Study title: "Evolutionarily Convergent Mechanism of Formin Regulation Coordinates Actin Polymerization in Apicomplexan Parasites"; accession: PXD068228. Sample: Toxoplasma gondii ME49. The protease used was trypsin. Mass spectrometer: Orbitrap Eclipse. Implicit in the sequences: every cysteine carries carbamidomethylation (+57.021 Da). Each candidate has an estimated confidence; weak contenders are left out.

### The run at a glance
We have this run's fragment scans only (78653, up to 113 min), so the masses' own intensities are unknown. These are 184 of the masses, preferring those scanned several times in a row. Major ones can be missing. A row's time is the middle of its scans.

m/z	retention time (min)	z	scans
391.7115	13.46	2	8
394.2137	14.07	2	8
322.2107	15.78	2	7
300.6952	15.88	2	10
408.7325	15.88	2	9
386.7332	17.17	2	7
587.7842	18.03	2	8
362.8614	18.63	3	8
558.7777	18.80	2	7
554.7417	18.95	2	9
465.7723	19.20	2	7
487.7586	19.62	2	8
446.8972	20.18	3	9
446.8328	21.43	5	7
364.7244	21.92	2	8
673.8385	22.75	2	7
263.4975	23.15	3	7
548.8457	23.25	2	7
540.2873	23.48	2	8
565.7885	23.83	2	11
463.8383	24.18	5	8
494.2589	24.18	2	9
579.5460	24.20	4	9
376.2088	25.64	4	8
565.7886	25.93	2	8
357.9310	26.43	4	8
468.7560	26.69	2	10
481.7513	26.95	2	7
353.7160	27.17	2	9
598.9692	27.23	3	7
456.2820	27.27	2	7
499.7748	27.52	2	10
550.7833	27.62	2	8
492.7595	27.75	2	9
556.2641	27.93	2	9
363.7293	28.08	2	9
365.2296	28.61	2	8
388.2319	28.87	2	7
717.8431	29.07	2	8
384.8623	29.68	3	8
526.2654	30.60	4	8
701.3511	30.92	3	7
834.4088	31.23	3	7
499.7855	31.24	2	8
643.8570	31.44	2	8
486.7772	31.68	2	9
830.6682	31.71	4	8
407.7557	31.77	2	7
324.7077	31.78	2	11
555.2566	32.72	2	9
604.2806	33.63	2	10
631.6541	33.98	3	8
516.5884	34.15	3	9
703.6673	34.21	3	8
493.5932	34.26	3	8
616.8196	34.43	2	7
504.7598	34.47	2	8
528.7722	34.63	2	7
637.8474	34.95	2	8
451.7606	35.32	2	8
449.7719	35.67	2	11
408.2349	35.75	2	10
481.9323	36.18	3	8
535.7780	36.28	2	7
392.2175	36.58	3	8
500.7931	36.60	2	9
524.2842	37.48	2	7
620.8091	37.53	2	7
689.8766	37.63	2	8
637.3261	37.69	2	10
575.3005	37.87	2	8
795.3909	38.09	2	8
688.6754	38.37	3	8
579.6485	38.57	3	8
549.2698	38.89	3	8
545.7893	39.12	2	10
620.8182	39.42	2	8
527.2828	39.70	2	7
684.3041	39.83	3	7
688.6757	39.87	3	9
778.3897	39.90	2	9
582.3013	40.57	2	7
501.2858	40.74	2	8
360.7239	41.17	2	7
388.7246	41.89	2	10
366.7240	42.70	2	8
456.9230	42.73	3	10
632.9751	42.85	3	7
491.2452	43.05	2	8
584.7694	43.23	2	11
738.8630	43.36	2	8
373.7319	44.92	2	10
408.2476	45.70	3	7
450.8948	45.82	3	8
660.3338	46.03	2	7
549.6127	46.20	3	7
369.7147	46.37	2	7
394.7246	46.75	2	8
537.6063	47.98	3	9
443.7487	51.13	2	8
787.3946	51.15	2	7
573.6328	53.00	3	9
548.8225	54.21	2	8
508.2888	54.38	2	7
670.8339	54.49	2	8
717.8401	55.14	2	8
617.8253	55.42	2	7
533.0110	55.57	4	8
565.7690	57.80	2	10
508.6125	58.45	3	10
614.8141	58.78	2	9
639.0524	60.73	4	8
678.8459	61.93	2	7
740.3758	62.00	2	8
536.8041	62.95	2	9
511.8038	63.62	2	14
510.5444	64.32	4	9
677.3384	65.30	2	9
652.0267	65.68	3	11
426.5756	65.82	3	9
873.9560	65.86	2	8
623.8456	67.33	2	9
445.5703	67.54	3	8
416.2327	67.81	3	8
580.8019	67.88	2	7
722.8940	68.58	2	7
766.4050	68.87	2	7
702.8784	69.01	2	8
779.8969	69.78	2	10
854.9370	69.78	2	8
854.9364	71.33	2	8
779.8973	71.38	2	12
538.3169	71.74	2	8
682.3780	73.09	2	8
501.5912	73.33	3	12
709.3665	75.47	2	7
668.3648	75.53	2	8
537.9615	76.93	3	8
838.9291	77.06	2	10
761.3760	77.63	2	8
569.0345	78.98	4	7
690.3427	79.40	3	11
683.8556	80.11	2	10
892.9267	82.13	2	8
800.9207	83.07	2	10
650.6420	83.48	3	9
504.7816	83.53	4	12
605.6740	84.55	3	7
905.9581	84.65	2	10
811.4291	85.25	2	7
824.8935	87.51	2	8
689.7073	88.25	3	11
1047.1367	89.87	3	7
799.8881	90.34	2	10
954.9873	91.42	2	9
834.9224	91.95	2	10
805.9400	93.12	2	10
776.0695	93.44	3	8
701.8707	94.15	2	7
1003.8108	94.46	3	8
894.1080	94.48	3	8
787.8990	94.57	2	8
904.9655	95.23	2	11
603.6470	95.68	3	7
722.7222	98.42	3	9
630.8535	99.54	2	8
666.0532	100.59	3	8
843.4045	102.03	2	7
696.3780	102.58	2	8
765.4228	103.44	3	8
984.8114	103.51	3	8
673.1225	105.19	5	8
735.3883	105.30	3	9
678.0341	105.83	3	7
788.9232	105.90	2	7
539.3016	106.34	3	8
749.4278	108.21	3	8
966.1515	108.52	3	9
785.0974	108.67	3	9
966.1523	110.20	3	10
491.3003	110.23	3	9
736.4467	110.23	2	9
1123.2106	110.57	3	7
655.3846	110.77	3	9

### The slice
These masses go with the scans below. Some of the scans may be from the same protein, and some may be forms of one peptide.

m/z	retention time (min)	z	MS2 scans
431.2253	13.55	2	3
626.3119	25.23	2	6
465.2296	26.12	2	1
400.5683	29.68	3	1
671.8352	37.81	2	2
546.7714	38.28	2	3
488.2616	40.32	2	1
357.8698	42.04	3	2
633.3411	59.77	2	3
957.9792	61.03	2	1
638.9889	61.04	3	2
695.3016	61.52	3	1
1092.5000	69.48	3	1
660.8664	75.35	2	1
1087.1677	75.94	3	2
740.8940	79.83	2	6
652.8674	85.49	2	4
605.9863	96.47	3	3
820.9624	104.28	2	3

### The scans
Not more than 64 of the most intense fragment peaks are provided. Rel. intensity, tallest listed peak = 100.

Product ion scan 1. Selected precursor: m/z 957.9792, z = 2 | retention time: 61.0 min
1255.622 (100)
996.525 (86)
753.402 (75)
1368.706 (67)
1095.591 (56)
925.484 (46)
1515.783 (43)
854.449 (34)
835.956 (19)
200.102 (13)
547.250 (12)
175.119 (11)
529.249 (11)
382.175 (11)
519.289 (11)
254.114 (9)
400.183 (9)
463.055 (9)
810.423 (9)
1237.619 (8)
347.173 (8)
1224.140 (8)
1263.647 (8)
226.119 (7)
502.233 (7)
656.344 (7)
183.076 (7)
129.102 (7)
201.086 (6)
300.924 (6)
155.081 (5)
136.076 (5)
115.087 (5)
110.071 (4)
Best hit: EAAQFLCVAATPHGSSLR (very high, 99%)
Protein: Uncharacterized protein (TGME49_239400, A0A125YXW8)
Fragment annotation: y12 at 1255.622, y10 at 996.525, y7 at 753.402, y13 at 1368.706, y11 at 1095.591, y9 at 925.484, y14 at 1515.783, y8 at 854.449, AQ internal at 200.102, b5 at 547.250, y1 at 175.119, b4-H2O at 382.175, y5 at 519.289, b3-H2O at 254.114, b4 at 400.183, y12-H2O at 1237.619, AQF internal at 347.173, y6 at 656.344, b2-H2O at 183.076, b2 at 201.086, Imm-H at 110.071

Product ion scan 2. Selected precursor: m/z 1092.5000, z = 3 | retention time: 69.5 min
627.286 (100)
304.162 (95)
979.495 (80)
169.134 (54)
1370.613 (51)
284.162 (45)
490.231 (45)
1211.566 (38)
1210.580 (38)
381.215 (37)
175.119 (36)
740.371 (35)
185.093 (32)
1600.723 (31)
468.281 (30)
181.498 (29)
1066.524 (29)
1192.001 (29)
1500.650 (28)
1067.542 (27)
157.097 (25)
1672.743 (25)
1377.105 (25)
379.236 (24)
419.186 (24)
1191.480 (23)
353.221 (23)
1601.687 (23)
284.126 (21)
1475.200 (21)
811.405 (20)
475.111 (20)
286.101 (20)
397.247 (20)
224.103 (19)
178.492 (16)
Best hit: GSPSPVSLAVSSESATM[Oxidation]ATECGSSPAALHADER (high, 90%)
Protein: Uncharacterized protein (TGME49_239400, A0A125YXW8)
Fragment annotation: y5 at 627.286, y2 at 304.162, y9 at 979.495, y13 at 1370.613, SPV internal at 284.162, y4 at 490.231, y12 at 1210.580, PSPV internal at 381.215, y1 at 175.119, y6 at 740.371, SP internal at 185.093, PVSLA internal at 468.281, y10 at 1066.524, SP-CO internal at 157.097, y3 at 419.186, PAAL internal at 353.221, y7 at 811.405, PVSL internal at 397.247, b3-H2O at 224.103

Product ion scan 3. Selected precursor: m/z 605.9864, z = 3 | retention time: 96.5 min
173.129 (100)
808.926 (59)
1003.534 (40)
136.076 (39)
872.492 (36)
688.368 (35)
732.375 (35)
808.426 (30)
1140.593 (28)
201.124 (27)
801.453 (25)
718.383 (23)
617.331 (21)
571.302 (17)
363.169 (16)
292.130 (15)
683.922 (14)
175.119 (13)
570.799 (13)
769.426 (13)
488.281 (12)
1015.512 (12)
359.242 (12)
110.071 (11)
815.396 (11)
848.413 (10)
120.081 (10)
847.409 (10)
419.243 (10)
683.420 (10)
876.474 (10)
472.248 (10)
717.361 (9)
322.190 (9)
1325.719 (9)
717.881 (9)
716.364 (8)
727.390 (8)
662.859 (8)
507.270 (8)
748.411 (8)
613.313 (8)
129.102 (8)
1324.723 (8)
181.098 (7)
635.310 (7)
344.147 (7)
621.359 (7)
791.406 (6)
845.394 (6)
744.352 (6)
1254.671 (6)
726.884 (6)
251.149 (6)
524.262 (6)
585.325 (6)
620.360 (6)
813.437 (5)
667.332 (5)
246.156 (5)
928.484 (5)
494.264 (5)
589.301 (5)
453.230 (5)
Best hit: SLYQALHMALAEELAR (very high, 99%)
Protein: Pyruvate dehydrogenase complex subunit PD-HE1Beta (PDHE1B, S8EYR0)
Fragment annotation: a2 at 173.129, y9 at 1003.534, Imm-Y at 136.076, y8 at 872.492, y6 at 688.368, y14^2 at 808.426, y10 at 1140.593, b2 at 201.124, y7 at 801.453, y13-NH3^2 at 718.383, y5 at 617.331, y10^2+i at 571.302, YQA internal at 363.169, YQ internal at 292.130, y1 at 175.119, y10^2 at 570.799, y4 at 488.281, b9 at 1015.512, y3 at 359.242, Imm-H at 110.071, y12+i at 1325.719, y13-H2O^2 at 717.881, y13^2+i at 727.390, y12^2 at 662.859, y12 at 1324.723, y13^2 at 726.884, b7 at 813.437, y2 at 246.156, ALHM internal at 453.230
Likely interfering peptide: AGGAHIIQQIVEDLKDPSEPFR/4 at m/z 605.82, with y2 at 322.190, y3 at 419.243, b6 at 507.270, b7 at 620.360, y6 at 732.375, b9 at 876.474

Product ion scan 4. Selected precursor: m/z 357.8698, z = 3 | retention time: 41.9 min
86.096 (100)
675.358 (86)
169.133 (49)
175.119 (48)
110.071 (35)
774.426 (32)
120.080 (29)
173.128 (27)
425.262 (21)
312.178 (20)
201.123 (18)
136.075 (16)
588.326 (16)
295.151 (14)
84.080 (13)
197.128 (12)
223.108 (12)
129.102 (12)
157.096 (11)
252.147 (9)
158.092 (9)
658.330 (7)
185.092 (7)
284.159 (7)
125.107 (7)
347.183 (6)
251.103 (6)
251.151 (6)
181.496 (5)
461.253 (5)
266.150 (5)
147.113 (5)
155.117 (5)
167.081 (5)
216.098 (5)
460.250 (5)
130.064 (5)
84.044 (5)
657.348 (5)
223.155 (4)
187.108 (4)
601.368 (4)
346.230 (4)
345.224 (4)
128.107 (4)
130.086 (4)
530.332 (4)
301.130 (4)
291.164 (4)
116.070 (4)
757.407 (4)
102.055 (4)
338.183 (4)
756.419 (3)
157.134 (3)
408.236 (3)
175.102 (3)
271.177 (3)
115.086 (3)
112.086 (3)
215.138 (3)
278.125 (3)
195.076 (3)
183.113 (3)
Best hit: LSPVSYLHR (very high, 99%)
Protein: Uncharacterized protein (TGME49_239400, A0A125YXW8)
Fragment annotation: Imm-L/I at 86.096, y5 at 675.358, PV-CO internal at 169.133, y1 at 175.119, Imm-H at 110.071, y6 at 774.426, a2 at 173.128, y3 at 425.262, y2 at 312.178, b2 at 201.123, Imm-Y at 136.075, y4 at 588.326, y2-NH3 at 295.151, PV internal at 197.128, SY-CO internal at 223.108, SP-CO internal at 157.096, y1-NH3 at 158.092, y5-NH3 at 658.330, SP internal at 185.092, SPV internal at 284.159, SY internal at 251.103, LH internal at 251.151, SPV-H2O internal at 266.150, SP-H2O internal at 167.081, y5-H2O at 657.348, LH-CO internal at 223.155, VS internal at 187.108, y7^3 at 291.164, y6-NH3 at 757.407, y5^2 at 338.183, y6-H2O at 756.419, y3-NH3 at 408.236, Imm-R-NH3 at 112.086, b2-H2O at 183.113

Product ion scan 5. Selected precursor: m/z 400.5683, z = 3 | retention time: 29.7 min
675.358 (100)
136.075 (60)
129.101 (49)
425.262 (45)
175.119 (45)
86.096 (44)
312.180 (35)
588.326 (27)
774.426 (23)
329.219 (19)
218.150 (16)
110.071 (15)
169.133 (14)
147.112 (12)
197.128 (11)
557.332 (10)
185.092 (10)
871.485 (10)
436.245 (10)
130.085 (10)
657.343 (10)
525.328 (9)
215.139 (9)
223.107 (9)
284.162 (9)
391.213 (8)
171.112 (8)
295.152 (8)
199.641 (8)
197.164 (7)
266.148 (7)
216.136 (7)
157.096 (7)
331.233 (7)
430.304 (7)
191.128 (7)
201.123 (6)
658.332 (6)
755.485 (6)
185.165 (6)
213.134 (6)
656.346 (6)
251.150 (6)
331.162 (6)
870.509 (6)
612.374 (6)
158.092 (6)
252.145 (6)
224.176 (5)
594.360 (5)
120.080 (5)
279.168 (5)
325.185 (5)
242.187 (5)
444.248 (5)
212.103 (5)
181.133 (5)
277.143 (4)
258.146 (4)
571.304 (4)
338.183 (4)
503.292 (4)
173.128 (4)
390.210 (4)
Compared with scan 4, this peptide measures about 128.10 Da heavier. Recurring here: scan 4's y1, y2, y3, y4, y5, y5^2 and y6. Moved by the same mass: that scan's b2 to 329.219 (b3 here).
Best hit: KLSPVSYLHR (very high, 99%)
Protein: Uncharacterized protein (TGME49_239400, A0A125YXW8)
Fragment annotation: y5 at 675.358, Imm-Y at 136.075, y3 at 425.262, y1 at 175.119, Imm-L/I at 86.096, y2 at 312.180, y4 at 588.326, y6 at 774.426, b3 at 329.219, Imm-H at 110.071, PV-CO internal at 169.133, PV internal at 197.128, SP internal at 185.092, y7 at 871.485, y7^2 at 436.245, y5-H2O at 657.343, SPV internal at 284.162, y2-NH3 at 295.152, SPV-H2O internal at 266.148, SP-CO internal at 157.096, LS internal at 201.123, y5-NH3 at 658.332, y3^2 at 213.134, LH internal at 251.150, b8-H2O at 870.509, b6 at 612.374, y1-NH3 at 158.092, b2-H2O at 224.176, b6-H2O at 594.360, b2 at 242.187, y4-NH3 at 571.304, y5^2 at 338.183, LS-CO internal at 173.128

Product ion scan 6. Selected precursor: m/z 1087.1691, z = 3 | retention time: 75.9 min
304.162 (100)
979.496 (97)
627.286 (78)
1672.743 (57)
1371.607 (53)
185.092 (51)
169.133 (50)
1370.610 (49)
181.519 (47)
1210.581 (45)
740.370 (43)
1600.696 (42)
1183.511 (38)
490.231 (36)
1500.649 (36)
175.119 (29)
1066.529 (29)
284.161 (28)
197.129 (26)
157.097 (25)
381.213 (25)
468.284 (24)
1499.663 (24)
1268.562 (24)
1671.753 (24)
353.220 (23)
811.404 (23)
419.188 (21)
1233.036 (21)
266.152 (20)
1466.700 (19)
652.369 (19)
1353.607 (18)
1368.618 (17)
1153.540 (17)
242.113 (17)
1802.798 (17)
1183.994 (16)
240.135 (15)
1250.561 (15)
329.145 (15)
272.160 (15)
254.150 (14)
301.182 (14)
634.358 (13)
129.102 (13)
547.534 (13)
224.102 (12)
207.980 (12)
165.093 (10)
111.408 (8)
Relative to scan 2, the neutral mass is about 15.99 Da lighter. The peaks in common include scan 2's y4, y5, y6, y7, y9, y10, y12 and y13.
Best hit: GSPSPVSLAVSSESATMATECGSSPAALHADER (very high, 99%)
Protein: Uncharacterized protein (TGME49_239400, A0A125YXW8)
Fragment annotation: y2 at 304.162, y9 at 979.496, y5 at 627.286, y13+i at 1371.607, SP internal at 185.092, PV-CO internal at 169.133, y13 at 1370.610, y12 at 1210.581, y6 at 740.370, y15 at 1600.696, y4 at 490.231, y1 at 175.119, y10 at 1066.529, SPV internal at 284.161, PV internal at 197.129, SP-CO internal at 157.097, PSPV internal at 381.213, PVSLA internal at 468.284, y14 at 1499.663, y16 at 1671.753, PAAL internal at 353.220, y7 at 811.404, y3 at 419.188, SPV-H2O internal at 266.152, b3 at 242.113, y17 at 1802.798, PAA internal at 240.135, b4 at 329.145, SLA internal at 272.160, SLA-H2O internal at 254.150, b3-H2O at 224.102

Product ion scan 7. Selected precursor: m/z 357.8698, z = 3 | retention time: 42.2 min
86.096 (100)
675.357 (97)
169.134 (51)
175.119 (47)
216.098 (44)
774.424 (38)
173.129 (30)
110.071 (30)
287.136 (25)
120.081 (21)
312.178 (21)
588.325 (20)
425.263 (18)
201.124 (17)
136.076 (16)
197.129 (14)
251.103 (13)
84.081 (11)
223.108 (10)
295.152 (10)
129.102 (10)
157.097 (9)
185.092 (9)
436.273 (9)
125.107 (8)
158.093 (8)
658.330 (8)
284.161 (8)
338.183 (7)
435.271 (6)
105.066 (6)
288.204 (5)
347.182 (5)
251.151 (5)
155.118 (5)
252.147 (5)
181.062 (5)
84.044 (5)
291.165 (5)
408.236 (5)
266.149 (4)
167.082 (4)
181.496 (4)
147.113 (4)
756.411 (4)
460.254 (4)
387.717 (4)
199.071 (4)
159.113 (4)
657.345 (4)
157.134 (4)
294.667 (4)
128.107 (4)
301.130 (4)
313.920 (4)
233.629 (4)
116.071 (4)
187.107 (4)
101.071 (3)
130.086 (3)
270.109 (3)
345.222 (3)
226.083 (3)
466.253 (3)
Same precursor as scan 4 and at about the same time. The peaks in common include scan 4's y1, y2, y3, y4, y5, y5^2, y6 and y7^3.
Best hit: LSPVSYLHR (very high, 99%)
Protein: Uncharacterized protein (TGME49_239400, A0A125YXW8)
Fragment annotation: Imm-L/I at 86.096, y5 at 675.357, PV-CO internal at 169.134, y1 at 175.119, y6 at 774.424, a2 at 173.129, Imm-H at 110.071, y2 at 312.178, y4 at 588.325, y3 at 425.263, b2 at 201.124, Imm-Y at 136.076, PV internal at 197.129, SY internal at 251.103, SY-CO internal at 223.108, y2-NH3 at 295.152, SP-CO internal at 157.097, SP internal at 185.092, y1-NH3 at 158.093, y5-NH3 at 658.330, SPV internal at 284.161, y5^2 at 338.183, LH internal at 251.151, y7^3 at 291.165, y3-NH3 at 408.236, SPV-H2O internal at 266.149, SP-H2O internal at 167.082, y6-H2O at 756.411, y6^2 at 387.717, VS-CO internal at 159.113, y5-H2O at 657.345, y4^2 at 294.667, VS internal at 187.107

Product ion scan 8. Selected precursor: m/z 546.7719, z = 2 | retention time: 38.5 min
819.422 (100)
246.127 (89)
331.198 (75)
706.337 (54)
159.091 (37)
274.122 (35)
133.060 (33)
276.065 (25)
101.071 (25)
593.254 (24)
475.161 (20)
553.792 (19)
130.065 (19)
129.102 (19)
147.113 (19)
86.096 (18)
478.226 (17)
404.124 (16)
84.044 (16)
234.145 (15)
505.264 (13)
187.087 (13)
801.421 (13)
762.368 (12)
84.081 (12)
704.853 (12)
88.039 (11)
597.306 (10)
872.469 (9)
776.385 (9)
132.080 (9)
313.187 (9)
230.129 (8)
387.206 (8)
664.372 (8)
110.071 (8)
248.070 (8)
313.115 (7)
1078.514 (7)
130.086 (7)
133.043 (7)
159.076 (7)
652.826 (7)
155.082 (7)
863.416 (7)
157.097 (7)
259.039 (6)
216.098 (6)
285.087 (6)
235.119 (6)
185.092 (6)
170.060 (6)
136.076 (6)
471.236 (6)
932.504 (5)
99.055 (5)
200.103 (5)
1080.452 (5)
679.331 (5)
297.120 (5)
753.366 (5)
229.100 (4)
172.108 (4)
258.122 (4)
Best hit: CIILDESSR (very high, 99%)
Protein: Pyruvate dehydrogenase complex subunit PD-HE1Beta (PDHE1B, S8EYR0)
Fragment annotation: y7 at 819.422, a2 at 246.127, y6 at 706.337, b2 at 274.122, y5 at 593.254, Imm-L/I at 86.096, y4 at 478.226, Imm-E-H2O at 84.044, Imm-D at 88.039, b5-H2O at 597.306, b3 at 387.206, a1 at 133.043, y8 at 932.504

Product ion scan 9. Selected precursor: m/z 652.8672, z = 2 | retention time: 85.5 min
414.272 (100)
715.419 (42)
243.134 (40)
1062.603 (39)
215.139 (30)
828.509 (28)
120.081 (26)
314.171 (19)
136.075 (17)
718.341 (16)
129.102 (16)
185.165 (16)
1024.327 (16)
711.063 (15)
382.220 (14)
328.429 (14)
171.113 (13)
Best hit: IEAYLMAVPGLK (high, 90%)
Protein: Pyruvate dehydrogenase complex subunit PD-HE1Beta (PDHE1B, S8EYR0)
Fragment annotation: y4 at 414.272, y7 at 715.419, b2 at 243.134, y10 at 1062.603, a2 at 215.139, y8 at 828.509, b3 at 314.171, Imm-Y at 136.075, y1-H2O at 129.102, AV internal at 171.113

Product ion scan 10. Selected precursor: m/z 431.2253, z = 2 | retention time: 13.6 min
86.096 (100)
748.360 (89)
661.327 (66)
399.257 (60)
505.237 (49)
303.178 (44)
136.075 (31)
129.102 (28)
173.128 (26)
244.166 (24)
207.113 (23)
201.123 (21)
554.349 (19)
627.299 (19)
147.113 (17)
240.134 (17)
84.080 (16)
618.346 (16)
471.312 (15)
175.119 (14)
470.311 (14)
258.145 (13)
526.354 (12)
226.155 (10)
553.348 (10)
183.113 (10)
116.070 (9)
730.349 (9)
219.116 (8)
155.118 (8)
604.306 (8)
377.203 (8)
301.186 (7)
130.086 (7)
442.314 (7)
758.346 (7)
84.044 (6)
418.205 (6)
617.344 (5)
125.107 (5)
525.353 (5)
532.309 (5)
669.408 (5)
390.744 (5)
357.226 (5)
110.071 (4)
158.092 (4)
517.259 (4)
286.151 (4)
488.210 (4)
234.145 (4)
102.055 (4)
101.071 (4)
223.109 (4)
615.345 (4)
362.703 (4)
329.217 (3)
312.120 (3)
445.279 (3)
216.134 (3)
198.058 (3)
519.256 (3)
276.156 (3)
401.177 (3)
Best hit: LSGVSDGAR (very high, 99%)
Protein: Uncharacterized protein (TGME49_239400, A0A125YXW8)
Fragment annotation: Imm-L/I at 86.096, y8 at 748.360, y7 at 661.327, y5 at 505.237, y3 at 303.178, a2 at 173.128, b2 at 201.123, b3-H2O at 240.134, y1 at 175.119, b3 at 258.145, b2-H2O at 183.113, y8-H2O at 730.349, y6 at 604.306, y4 at 418.205, y1-NH3 at 158.092, y3-NH3 at 286.151, y5-NH3 at 488.210, y4-NH3 at 401.177

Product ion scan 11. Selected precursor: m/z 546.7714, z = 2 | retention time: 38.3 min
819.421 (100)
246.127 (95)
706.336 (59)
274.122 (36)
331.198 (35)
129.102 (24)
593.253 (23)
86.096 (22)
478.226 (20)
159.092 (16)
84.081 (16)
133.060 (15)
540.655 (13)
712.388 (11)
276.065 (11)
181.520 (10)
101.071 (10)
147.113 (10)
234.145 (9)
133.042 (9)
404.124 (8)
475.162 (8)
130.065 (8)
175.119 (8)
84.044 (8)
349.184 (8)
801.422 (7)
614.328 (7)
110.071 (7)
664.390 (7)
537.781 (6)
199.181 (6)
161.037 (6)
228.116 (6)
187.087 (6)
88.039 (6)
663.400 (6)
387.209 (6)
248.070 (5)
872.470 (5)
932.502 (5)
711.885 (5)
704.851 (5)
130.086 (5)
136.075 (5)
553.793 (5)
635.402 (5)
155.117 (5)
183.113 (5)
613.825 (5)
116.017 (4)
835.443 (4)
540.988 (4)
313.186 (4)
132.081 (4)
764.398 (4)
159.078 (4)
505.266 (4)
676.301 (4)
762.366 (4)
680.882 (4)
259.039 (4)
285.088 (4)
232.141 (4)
The same precursor as scan 8 and at about the same time. Shared peaks include that scan's b2, b3, y4, y5, y6, y7 and y8.
Best hit: CIILDESSR (very high, 99%)
Protein: Pyruvate dehydrogenase complex subunit PD-HE1Beta (PDHE1B, S8EYR0)
Fragment annotation: y7 at 819.421, a2 at 246.127, y6 at 706.336, b2 at 274.122, y5 at 593.253, Imm-L/I at 86.096, y4 at 478.226, a1 at 133.042, y1 at 175.119, Imm-E-H2O at 84.044, y3 at 349.184, Imm-D at 88.039, b3 at 387.209, y8 at 932.502

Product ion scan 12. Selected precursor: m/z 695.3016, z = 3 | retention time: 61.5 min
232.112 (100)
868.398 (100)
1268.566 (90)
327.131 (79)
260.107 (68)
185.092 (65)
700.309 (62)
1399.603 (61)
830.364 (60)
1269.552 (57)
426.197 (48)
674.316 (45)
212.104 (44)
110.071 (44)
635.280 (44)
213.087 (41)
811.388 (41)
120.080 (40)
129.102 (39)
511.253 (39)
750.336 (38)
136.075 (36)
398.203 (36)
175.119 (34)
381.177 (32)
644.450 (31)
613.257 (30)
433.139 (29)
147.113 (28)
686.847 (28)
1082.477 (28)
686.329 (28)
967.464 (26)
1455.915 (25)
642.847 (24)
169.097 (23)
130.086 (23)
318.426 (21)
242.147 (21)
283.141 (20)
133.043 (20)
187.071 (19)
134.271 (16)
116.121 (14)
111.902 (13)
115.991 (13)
Best hit: DPNVCVMGEDVGHYGGSYK (very high, 99%)
Protein: Pyruvate dehydrogenase complex subunit PD-HE1Beta (PDHE1B, S8EYR0)
Fragment annotation: VC-CO internal at 232.112, y8 at 868.398, y12 at 1268.566, b3 at 327.131, VC internal at 260.107, a2 at 185.092, y13^2 at 700.309, y13 at 1399.603, b4 at 426.197, y6 at 674.316, PN internal at 212.104, Imm-H at 110.071, b2 at 213.087, y7 at 811.388, y1-H2O at 129.102, y5 at 511.253, Imm-Y at 136.075, a4 at 398.203, MGED internal at 433.139, y1 at 147.113, y10 at 1082.477, y9 at 967.464, y1-NH3 at 130.086, Imm-C(cam) at 133.043, GE internal at 187.071

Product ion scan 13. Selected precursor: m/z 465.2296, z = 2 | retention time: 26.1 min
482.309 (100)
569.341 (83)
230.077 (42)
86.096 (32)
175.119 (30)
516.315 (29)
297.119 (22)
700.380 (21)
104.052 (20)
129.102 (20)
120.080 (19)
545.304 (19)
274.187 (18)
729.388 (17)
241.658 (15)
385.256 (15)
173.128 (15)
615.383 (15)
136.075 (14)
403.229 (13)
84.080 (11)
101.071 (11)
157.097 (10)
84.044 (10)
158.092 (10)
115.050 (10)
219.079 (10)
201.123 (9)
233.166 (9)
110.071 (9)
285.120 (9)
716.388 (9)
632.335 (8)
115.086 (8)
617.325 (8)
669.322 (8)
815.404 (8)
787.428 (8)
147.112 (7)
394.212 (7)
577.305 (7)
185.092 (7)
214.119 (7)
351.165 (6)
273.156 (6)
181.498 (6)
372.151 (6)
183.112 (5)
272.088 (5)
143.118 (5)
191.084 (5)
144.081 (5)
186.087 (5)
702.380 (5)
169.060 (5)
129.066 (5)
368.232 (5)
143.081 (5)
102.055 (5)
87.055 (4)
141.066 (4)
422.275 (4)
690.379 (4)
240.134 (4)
Best hit: GGDMSPPLR (very high, 99%)
Protein: Uncharacterized protein (TGME49_239400, A0A125YXW8)
Fragment annotation: y4 at 482.309, y5 at 569.341, b3 at 230.077, Imm-L/I at 86.096, y1 at 175.119, y6 at 700.380, Imm-M at 104.052, y4^2 at 241.658, y3 at 385.256, SP-CO internal at 157.097, y1-NH3 at 158.092, b2 at 115.050, MS internal at 219.079, y7 at 815.404, SP internal at 185.092, MS-CO internal at 191.084, y3-NH3 at 368.232, a2 at 87.055

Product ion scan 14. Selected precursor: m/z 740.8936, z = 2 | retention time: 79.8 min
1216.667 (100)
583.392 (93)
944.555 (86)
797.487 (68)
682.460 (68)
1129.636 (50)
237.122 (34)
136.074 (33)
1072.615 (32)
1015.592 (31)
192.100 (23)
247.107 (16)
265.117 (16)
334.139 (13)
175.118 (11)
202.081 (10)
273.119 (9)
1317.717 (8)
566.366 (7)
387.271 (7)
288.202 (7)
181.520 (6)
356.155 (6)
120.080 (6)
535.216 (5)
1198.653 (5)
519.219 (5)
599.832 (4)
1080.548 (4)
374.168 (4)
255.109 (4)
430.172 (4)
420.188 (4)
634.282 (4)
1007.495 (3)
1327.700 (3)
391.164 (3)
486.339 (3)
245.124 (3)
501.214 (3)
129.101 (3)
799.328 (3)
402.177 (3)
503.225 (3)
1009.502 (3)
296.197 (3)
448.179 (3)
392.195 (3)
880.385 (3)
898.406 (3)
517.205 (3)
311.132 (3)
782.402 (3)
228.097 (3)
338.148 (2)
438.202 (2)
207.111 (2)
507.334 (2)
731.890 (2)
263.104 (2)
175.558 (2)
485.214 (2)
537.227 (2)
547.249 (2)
Best hit: YTSGGAFDVPVVIR (very high, 99%)
Protein: Pyruvate dehydrogenase complex subunit PD-HE1Beta (PDHE1B, S8EYR0)
Fragment annotation: y12 at 1216.667, y5 at 583.392, y8 at 944.555, y7 at 797.487, y6 at 682.460, y11 at 1129.636, a2 at 237.122, Imm-Y at 136.074, y10 at 1072.615, y9 at 1015.592, b2-H2O at 247.107, b2 at 265.117, b3-H2O at 334.139, y1 at 175.118, SGG internal at 202.081, SGGA internal at 273.119, y13 at 1317.717, y5-NH3 at 566.366, y3 at 387.271, y2 at 288.202, Imm-F at 120.080, y12-H2O at 1198.653, b6-H2O at 519.219, y12-H2O^2 at 599.832, b4-H2O at 391.164, y4 at 486.339, b8 at 799.328, VPV internal at 296.197, b5-H2O at 448.179, b9-H2O at 880.385, prec-H2O^2 at 731.890, FD internal at 263.104, b6 at 537.227

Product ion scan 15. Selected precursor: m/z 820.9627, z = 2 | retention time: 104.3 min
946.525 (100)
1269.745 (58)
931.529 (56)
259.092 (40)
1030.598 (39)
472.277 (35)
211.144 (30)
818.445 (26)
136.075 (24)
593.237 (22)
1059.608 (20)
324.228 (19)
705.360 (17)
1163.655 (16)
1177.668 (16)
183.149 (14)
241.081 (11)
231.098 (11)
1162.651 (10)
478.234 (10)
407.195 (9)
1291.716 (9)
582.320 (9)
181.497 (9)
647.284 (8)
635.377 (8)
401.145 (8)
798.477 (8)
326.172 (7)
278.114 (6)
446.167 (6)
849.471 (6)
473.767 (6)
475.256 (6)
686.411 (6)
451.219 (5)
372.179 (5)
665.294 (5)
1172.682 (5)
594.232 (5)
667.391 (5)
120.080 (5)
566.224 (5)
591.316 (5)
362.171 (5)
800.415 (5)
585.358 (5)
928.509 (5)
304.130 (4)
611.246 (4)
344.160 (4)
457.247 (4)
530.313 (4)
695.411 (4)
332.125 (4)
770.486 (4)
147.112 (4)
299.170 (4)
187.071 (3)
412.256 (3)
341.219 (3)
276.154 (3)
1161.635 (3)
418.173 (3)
Best hit: EEIPLLPYTLPLDK (very high, 99%)
Protein: Pyruvate dehydrogenase complex subunit PD-HE1Beta (PDHE1B, S8EYR0)
Fragment annotation: y8 at 946.525, y11 at 1269.745, b2 at 259.092, y4 at 472.277, IP internal at 211.144, Imm-Y at 136.075, y9 at 1059.608, IPL internal at 324.228, IP-CO internal at 183.149, b2-H2O at 241.081, a2 at 231.098, b5 at 582.320, y11^2 at 635.377, PLD internal at 326.172, y7 at 849.471, y8^2 at 473.767, LPYT internal at 475.256, y6 at 686.411, b4-H2O at 451.219, b3 at 372.179, y10 at 1172.682, PYT internal at 362.171, y5 at 585.358, y8-H2O at 928.509, PYT-H2O internal at 344.160, y9^2 at 530.313, y1 at 147.112
Likely interfering peptide: EGYNFVLLNLAMEK/2 at m/z 820.92, with b2 at 187.071, y2 at 276.154, y3 at 407.195, y4 at 478.234, y5 at 591.316, b5 at 611.246, y6 at 705.360, y7 at 818.445, y8 at 931.529, y9 at 1030.598, y10 at 1177.668, y11 at 1291.716

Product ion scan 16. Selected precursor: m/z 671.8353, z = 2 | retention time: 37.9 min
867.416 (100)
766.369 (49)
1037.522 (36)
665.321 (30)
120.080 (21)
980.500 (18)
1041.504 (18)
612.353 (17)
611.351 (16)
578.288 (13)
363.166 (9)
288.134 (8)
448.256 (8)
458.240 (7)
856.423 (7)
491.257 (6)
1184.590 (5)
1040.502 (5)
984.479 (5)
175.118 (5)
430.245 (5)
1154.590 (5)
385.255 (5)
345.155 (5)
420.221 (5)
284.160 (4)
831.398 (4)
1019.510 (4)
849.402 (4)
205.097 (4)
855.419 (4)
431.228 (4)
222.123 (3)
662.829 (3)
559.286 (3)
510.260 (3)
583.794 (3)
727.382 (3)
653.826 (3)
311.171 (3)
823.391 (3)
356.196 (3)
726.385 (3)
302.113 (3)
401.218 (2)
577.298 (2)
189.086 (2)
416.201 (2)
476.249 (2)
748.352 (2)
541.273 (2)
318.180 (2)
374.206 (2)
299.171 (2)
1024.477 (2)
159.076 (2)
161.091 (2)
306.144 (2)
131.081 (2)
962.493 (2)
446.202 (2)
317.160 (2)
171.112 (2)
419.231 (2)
Best hit: GTFGLTTSSASASR (very high, 99%)
Protein: Uncharacterized protein (TGME49_239400, A0A125YXW8)
Fragment annotation: y9 at 867.416, y8 at 766.369, y11 at 1037.522, y7 at 665.321, Imm-F at 120.080, y10 at 980.500, y6 at 578.288, b4 at 363.166, b3-H2O at 288.134, a5 at 448.256, b5-H2O at 458.240, y5 at 491.257, y12 at 1184.590, y1 at 175.118, b4-H2O at 345.155, y4 at 420.221, y11-H2O at 1019.510, y9-H2O at 849.402, FG internal at 205.097, prec-H2O^2 at 662.829, b6-H2O at 559.286, y11-H2O^2 at 510.260, y12-H2O^2 at 583.794, b6 at 577.298, b5 at 476.249, y8-H2O at 748.352, FGL internal at 318.180, b2 at 159.076, b3 at 306.144, a2 at 131.081, y10-H2O at 962.493, GL internal at 171.112, TFGL internal at 419.231
Likely interfering peptide: STLGQEDPEPIR/2 at m/z 671.34, with b2 at 189.086, y3 at 385.255, y5 at 611.351, y7 at 855.419, y9 at 1040.502

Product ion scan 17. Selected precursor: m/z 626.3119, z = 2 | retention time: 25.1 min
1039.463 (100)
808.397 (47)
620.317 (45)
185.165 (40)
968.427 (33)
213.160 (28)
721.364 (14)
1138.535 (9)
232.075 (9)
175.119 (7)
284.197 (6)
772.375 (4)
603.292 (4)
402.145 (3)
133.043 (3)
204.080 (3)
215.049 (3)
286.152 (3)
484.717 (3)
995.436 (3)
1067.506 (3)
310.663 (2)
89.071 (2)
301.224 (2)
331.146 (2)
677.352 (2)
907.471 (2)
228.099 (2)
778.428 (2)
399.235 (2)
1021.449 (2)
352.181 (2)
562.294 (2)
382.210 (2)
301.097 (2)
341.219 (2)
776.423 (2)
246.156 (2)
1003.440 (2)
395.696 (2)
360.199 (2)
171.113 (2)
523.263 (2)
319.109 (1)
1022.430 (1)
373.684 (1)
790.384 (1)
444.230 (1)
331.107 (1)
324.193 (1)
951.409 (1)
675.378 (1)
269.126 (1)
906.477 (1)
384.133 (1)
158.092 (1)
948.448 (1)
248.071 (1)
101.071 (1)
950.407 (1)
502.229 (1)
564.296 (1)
Best hit: IVACSTPYNAR (very high, 99%)
Protein: Pyruvate dehydrogenase complex subunit PD-HE1Beta (PDHE1B, S8EYR0)
Fragment annotation: y9 at 1039.463, y7 at 808.397, y5 at 620.317, a2 at 185.165, y8 at 968.427, b2 at 213.160, y6 at 721.364, y10 at 1138.535, AC internal at 232.075, y1 at 175.119, b3 at 284.197, y5-NH3 at 603.292, Imm-C(cam) at 133.043, AC-CO internal at 204.080, y8^2 at 484.717, y5^2 at 310.663, VAC internal at 331.146, y9-H2O at 1021.449, y6-H2O^2 at 352.181, ACS-H2O internal at 301.097, y2 at 246.156, y7-H2O^2 at 395.696, y3 at 360.199, VA internal at 171.113, y4 at 523.263, ACS internal at 319.109, y9-NH3 at 1022.430, y7-H2O at 790.384, b4 at 444.230, y8-NH3 at 951.409, y1-NH3 at 158.092, CS internal at 248.071

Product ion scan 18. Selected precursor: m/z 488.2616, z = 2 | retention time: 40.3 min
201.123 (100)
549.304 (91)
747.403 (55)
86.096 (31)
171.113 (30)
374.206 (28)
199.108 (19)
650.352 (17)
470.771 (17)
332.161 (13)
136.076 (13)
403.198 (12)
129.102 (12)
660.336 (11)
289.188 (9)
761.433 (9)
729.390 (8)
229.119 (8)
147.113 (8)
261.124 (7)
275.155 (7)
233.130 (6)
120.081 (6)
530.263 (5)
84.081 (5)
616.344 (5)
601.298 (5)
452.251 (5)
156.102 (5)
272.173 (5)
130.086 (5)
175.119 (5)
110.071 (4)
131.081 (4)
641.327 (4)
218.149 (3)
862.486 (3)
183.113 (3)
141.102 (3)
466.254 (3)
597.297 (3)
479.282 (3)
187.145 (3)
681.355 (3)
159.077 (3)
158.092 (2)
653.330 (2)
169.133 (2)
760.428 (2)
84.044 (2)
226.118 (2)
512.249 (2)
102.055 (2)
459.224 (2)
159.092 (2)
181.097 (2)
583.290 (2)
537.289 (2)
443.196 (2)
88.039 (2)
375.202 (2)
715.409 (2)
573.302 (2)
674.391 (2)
Best hit: DIPTPYAAK (very high, 99%)
Protein: Pyruvate dehydrogenase complex subunit PD-HE1Beta (PDHE1B, S8EYR0)
Fragment annotation: a2 at 201.123, y5 at 549.304, y7 at 747.403, Imm-L/I at 86.096, PT-CO internal at 171.113, y7^2 at 374.206, PT internal at 199.108, y6 at 650.352, PYA internal at 332.161, Imm-Y at 136.076, PYAA internal at 403.198, y1-H2O at 129.102, y3 at 289.188, y7-H2O at 729.390, b2 at 229.119, y1 at 147.113, PY internal at 261.124, y5^2 at 275.155, PY-CO internal at 233.130, PTPYA internal at 530.263, Imm-K-NH3 at 84.081, PTPYAA internal at 601.298, y4 at 452.251, y1-NH3 at 130.086, y2 at 218.149, PTPY internal at 459.224, PT-H2O internal at 181.097, a1 at 88.039

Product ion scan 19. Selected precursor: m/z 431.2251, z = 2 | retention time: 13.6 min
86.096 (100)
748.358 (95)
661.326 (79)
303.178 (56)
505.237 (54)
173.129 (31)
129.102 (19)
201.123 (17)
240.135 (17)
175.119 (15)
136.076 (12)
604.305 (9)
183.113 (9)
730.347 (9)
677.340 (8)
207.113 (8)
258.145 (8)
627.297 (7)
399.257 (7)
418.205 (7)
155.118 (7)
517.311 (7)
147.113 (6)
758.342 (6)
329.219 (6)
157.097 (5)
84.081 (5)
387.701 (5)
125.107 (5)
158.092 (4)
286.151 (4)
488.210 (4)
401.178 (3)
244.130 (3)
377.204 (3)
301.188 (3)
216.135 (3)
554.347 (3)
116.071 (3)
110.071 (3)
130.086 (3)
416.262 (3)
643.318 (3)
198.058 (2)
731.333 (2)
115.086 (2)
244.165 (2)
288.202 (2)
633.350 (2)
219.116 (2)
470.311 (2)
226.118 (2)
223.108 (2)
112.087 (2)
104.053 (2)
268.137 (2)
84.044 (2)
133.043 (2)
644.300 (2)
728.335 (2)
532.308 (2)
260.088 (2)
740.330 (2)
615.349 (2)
The same precursor as scan 10 and at about the same time. The peaks in common include scan 10's b3, y1, y3, y4, y5, y6, y7 and y8.
Best hit: LSGVSDGAR (very high, 99%)
Protein: Uncharacterized protein (TGME49_239400, A0A125YXW8)
Fragment annotation: Imm-L/I at 86.096, y8 at 748.358, y7 at 661.326, y3 at 303.178, y5 at 505.237, a2 at 173.129, GV-CO internal at 129.102, b2 at 201.123, b3-H2O at 240.135, y1 at 175.119, y6 at 604.305, b2-H2O at 183.113, y8-H2O at 730.347, b3 at 258.145, y4 at 418.205, GV internal at 157.097, y1-NH3 at 158.092, y3-NH3 at 286.151, y5-NH3 at 488.210, y4-NH3 at 401.178, SGV internal at 244.130, y7-H2O at 643.318, y8-NH3 at 731.333, SGV-H2O internal at 226.118, Imm-R-NH3 at 112.087, y7-NH3 at 644.300, SDG internal at 260.088

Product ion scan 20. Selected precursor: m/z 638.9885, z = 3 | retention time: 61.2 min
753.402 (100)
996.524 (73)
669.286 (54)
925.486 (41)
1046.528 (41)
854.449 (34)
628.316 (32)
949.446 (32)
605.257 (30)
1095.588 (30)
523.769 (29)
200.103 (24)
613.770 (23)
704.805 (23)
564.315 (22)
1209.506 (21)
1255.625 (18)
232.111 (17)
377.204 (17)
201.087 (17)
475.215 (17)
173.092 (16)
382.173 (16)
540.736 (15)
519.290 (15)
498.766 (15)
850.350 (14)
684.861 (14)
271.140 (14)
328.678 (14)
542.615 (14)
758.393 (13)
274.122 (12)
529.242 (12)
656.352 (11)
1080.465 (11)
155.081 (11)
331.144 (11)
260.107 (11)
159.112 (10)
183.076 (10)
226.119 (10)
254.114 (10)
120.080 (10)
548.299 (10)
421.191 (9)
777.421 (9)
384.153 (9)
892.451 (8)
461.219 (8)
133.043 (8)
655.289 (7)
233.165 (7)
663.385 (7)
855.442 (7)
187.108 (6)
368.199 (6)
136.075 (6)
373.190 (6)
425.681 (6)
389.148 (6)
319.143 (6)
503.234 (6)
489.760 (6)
The same neutral mass as scan 1, at another charge and at about the same time. Recurring here: that scan's y5, y6, y7, y8, y9, y10, y11 and y12.
Best hit: EAAQFLCVAATPHGSSLR (very high, 99%)
Protein: Uncharacterized protein (TGME49_239400, A0A125YXW8)
Fragment annotation: y7 at 753.402, y10 at 996.524, y9 at 925.486, y8 at 854.449, y12^2 at 628.316, y11 at 1095.588, AQ internal at 200.103, y12 at 1255.625, CV-CO internal at 232.111, y7^2 at 377.204, b2 at 201.087, a2 at 173.092, b4-H2O at 382.173, y5 at 519.290, y10^2 at 498.766, y13^2 at 684.861, AAQ internal at 271.140, y6^2 at 328.678, y14^2 at 758.393, LC internal at 274.122, b5-H2O at 529.242, y6 at 656.352, CVA internal at 331.144, CV internal at 260.107, b2-H2O at 183.076, b3-H2O at 254.114, Imm-F at 120.080, y11^2 at 548.299, FLC internal at 421.191, Imm-C(cam) at 133.043, y7-H2O^2 at 368.199, LCV internal at 373.190, y10-H2O^2 at 489.760
Likely interfering peptide: SVEMHHEVMEQAVPGDNVGFNVK/4 at m/z 639.05, with b2 at 187.108, y5 at 564.315, y6 at 663.385, b7 at 850.350, y8 at 892.451, y10 at 1046.528, b9 at 1080.465, b10 at 1209.506

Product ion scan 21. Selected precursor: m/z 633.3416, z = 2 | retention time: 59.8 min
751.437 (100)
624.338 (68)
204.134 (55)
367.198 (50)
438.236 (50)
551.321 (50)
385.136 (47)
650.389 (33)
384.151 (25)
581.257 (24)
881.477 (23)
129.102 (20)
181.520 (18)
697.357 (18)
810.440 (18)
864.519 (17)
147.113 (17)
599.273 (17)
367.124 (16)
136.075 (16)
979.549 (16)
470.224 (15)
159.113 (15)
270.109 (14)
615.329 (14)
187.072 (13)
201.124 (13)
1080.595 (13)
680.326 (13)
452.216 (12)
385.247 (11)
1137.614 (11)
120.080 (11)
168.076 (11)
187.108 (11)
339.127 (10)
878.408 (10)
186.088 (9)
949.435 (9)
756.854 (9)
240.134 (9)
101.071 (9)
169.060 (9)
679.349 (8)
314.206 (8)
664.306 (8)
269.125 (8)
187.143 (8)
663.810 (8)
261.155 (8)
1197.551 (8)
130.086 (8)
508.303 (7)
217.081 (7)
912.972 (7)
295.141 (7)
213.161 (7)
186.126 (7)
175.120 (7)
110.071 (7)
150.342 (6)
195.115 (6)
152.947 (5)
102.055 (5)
Best hit: QGTDITVLAYGK (very high, 99%)
Protein: Pyruvate dehydrogenase complex subunit PD-HE1Beta (PDHE1B, S8EYR0)
Fragment annotation: y7 at 751.437, prec-H2O^2 at 624.338, y2 at 204.134, y3 at 367.198, y4 at 438.236, y5 at 551.321, b4-NH3 at 385.136, y6 at 650.389, b4-H2O at 384.151, b9-H2O at 881.477, y1-H2O at 129.102, b7-H2O at 697.357, b8-H2O at 810.440, y8 at 864.519, y1 at 147.113, b6-NH3 at 599.273, Imm-Y at 136.075, y9 at 979.549, b3-NH3 at 270.109, TV internal at 201.124, y10 at 1080.595, TVLA internal at 385.247, y11 at 1137.614, b2-H2O at 168.076, y2-NH3 at 187.108, b2 at 186.088, a1 at 101.071, b2-NH3 at 169.060, ITV internal at 314.206, b3-H2O at 269.125, y1-NH3 at 130.086, TD internal at 217.081, VL internal at 213.161, y2-H2O at 186.126

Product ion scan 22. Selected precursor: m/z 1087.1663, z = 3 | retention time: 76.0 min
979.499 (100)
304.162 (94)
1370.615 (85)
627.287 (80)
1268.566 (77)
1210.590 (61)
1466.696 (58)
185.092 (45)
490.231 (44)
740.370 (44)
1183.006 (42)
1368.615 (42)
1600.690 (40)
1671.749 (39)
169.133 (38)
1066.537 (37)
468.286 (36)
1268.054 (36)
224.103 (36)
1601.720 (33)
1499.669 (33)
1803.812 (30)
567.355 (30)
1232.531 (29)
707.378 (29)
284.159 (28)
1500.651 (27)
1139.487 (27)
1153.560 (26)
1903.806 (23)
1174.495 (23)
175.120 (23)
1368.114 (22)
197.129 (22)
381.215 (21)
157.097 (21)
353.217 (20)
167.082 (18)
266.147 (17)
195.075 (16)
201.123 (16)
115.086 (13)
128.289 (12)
The same precursor as scan 6 and at about the same time. Shared peaks include scan 6's y6, y9, y10, y12, y13, y14, y15 and y16.
Best hit: GSPSPVSLAVSSESATMATECGSSPAALHADER (very high, 99%)
Protein: Uncharacterized protein (TGME49_239400, A0A125YXW8)
Fragment annotation: y9 at 979.499, y2 at 304.162, y13 at 1370.615, y5 at 627.287, y25^2+i at 1268.566, y12 at 1210.590, SP internal at 185.092, y4 at 490.231, y6 at 740.370, y23^2 at 1183.006, y27^2+i at 1368.615, y15 at 1600.690, y16 at 1671.749, PV-CO internal at 169.133, y10 at 1066.537, PVSLA internal at 468.286, y25^2 at 1268.054, b3-H2O at 224.103, y32^2 at 1601.720, y14 at 1499.669, PVSLAV internal at 567.355, y24^2 at 1232.531, b8-H2O at 707.378, SPV internal at 284.159, y22^2 at 1139.487, y11 at 1153.560, y18 at 1903.806, y23-NH3^2 at 1174.495, y1 at 175.120, y27^2 at 1368.114, PV internal at 197.129, PSPV internal at 381.215, SP-CO internal at 157.097, PAAL internal at 353.217, SP-H2O internal at 167.082, SL internal at 201.123

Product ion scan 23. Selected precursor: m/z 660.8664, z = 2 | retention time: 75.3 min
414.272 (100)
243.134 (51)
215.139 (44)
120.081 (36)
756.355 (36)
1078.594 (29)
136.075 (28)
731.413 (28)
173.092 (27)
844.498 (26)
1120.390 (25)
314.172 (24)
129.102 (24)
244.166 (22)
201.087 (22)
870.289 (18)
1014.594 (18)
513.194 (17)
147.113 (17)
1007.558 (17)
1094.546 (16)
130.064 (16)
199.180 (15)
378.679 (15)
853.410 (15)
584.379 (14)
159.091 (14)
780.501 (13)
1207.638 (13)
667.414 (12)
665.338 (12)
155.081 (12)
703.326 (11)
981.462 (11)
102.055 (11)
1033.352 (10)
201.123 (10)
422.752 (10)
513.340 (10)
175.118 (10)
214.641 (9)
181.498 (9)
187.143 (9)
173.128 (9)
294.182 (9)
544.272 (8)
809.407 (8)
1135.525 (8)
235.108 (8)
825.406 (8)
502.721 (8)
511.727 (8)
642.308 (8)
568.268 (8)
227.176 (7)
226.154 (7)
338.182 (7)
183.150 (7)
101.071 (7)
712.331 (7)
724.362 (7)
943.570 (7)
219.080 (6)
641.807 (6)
Compared with scan 9, the neutral mass is about 16.00 Da heavier. Shared peaks include that scan's b2, b3 and y4. Shifted by that mass: scan 9's y7 to 731.413, y8 to 844.498, y10 to 1078.594.
Best hit: IEAYLM[Oxidation]AVPGLK (very high, 99%)
Protein: Pyruvate dehydrogenase complex subunit PD-HE1Beta (PDHE1B, S8EYR0)
Fragment annotation: y4 at 414.272, b2 at 243.134, a2 at 215.139, y10 at 1078.594, Imm-Y at 136.075, y7 at 731.413, y8 at 844.498, b3 at 314.172, y1-H2O at 129.102, y10-CH4SO at 1014.594, y1 at 147.113, y9 at 1007.558, y6 at 584.379, y8-CH4SO at 780.501, y11 at 1207.638, y7-CH4SO at 667.414, Imm-E at 102.055, y8^2 at 422.752, y5 at 513.340

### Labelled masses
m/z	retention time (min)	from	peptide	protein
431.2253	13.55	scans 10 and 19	LSGVSDGAR	Uncharacterized protein (A0A125YXW8)
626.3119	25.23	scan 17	IVACSTPYNAR	PDHE1B
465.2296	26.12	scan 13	GGDMSPPLR	Uncharacterized protein (A0A125YXW8)
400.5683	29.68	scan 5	KLSPVSYLHR	Uncharacterized protein (A0A125YXW8)
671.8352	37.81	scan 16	GTFGLTTSSASASR	Uncharacterized protein (A0A125YXW8)
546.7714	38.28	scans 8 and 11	CIILDESSR	PDHE1B
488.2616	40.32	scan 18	DIPTPYAAK	PDHE1B
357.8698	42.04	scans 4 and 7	LSPVSYLHR	Uncharacterized protein (A0A125YXW8)
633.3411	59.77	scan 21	QGTDITVLAYGK	PDHE1B
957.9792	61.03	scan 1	EAAQFLCVAATPHGSSLR	Uncharacterized protein (A0A125YXW8)
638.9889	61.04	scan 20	EAAQFLCVAATPHGSSLR	Uncharacterized protein (A0A125YXW8)
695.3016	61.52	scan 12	DPNVCVMGEDVGHYGGSYK	PDHE1B
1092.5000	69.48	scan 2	GSPSPVSLAVSSESATM[Oxidation]ATECGSSPAALHADER	Uncharacterized protein (A0A125YXW8)
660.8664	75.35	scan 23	IEAYLM[Oxidation]AVPGLK	PDHE1B
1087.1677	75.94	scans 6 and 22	GSPSPVSLAVSSESATMATECGSSPAALHADER	Uncharacterized protein (A0A125YXW8)
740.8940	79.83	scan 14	YTSGGAFDVPVVIR	PDHE1B
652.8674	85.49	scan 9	IEAYLMAVPGLK	PDHE1B
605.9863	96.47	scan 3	SLYQALHMALAEELAR	PDHE1B
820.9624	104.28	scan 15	EEIPLLPYTLPLDK	PDHE1B

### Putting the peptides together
- Scans 1, 2, 4, 5, 6, 7, 10, 13, 16, 19, 20 and 22: 7 peptides of Uncharacterized protein (TGME49_239400, A0A125YXW8). These scans cover residues 61-112 and 138-178 of its 1265 residues.
- Scans 3, 8, 9, 11, 12, 14, 15, 17, 18, 21 and 23: 9 peptides of Pyruvate dehydrogenase complex subunit PD-HE1Beta (PDHE1B, S8EYR0). These scans cover residues 142-176, 240-253, 270-292, 318-331, 337-348, 393-401 and 432-440 of its 470 residues.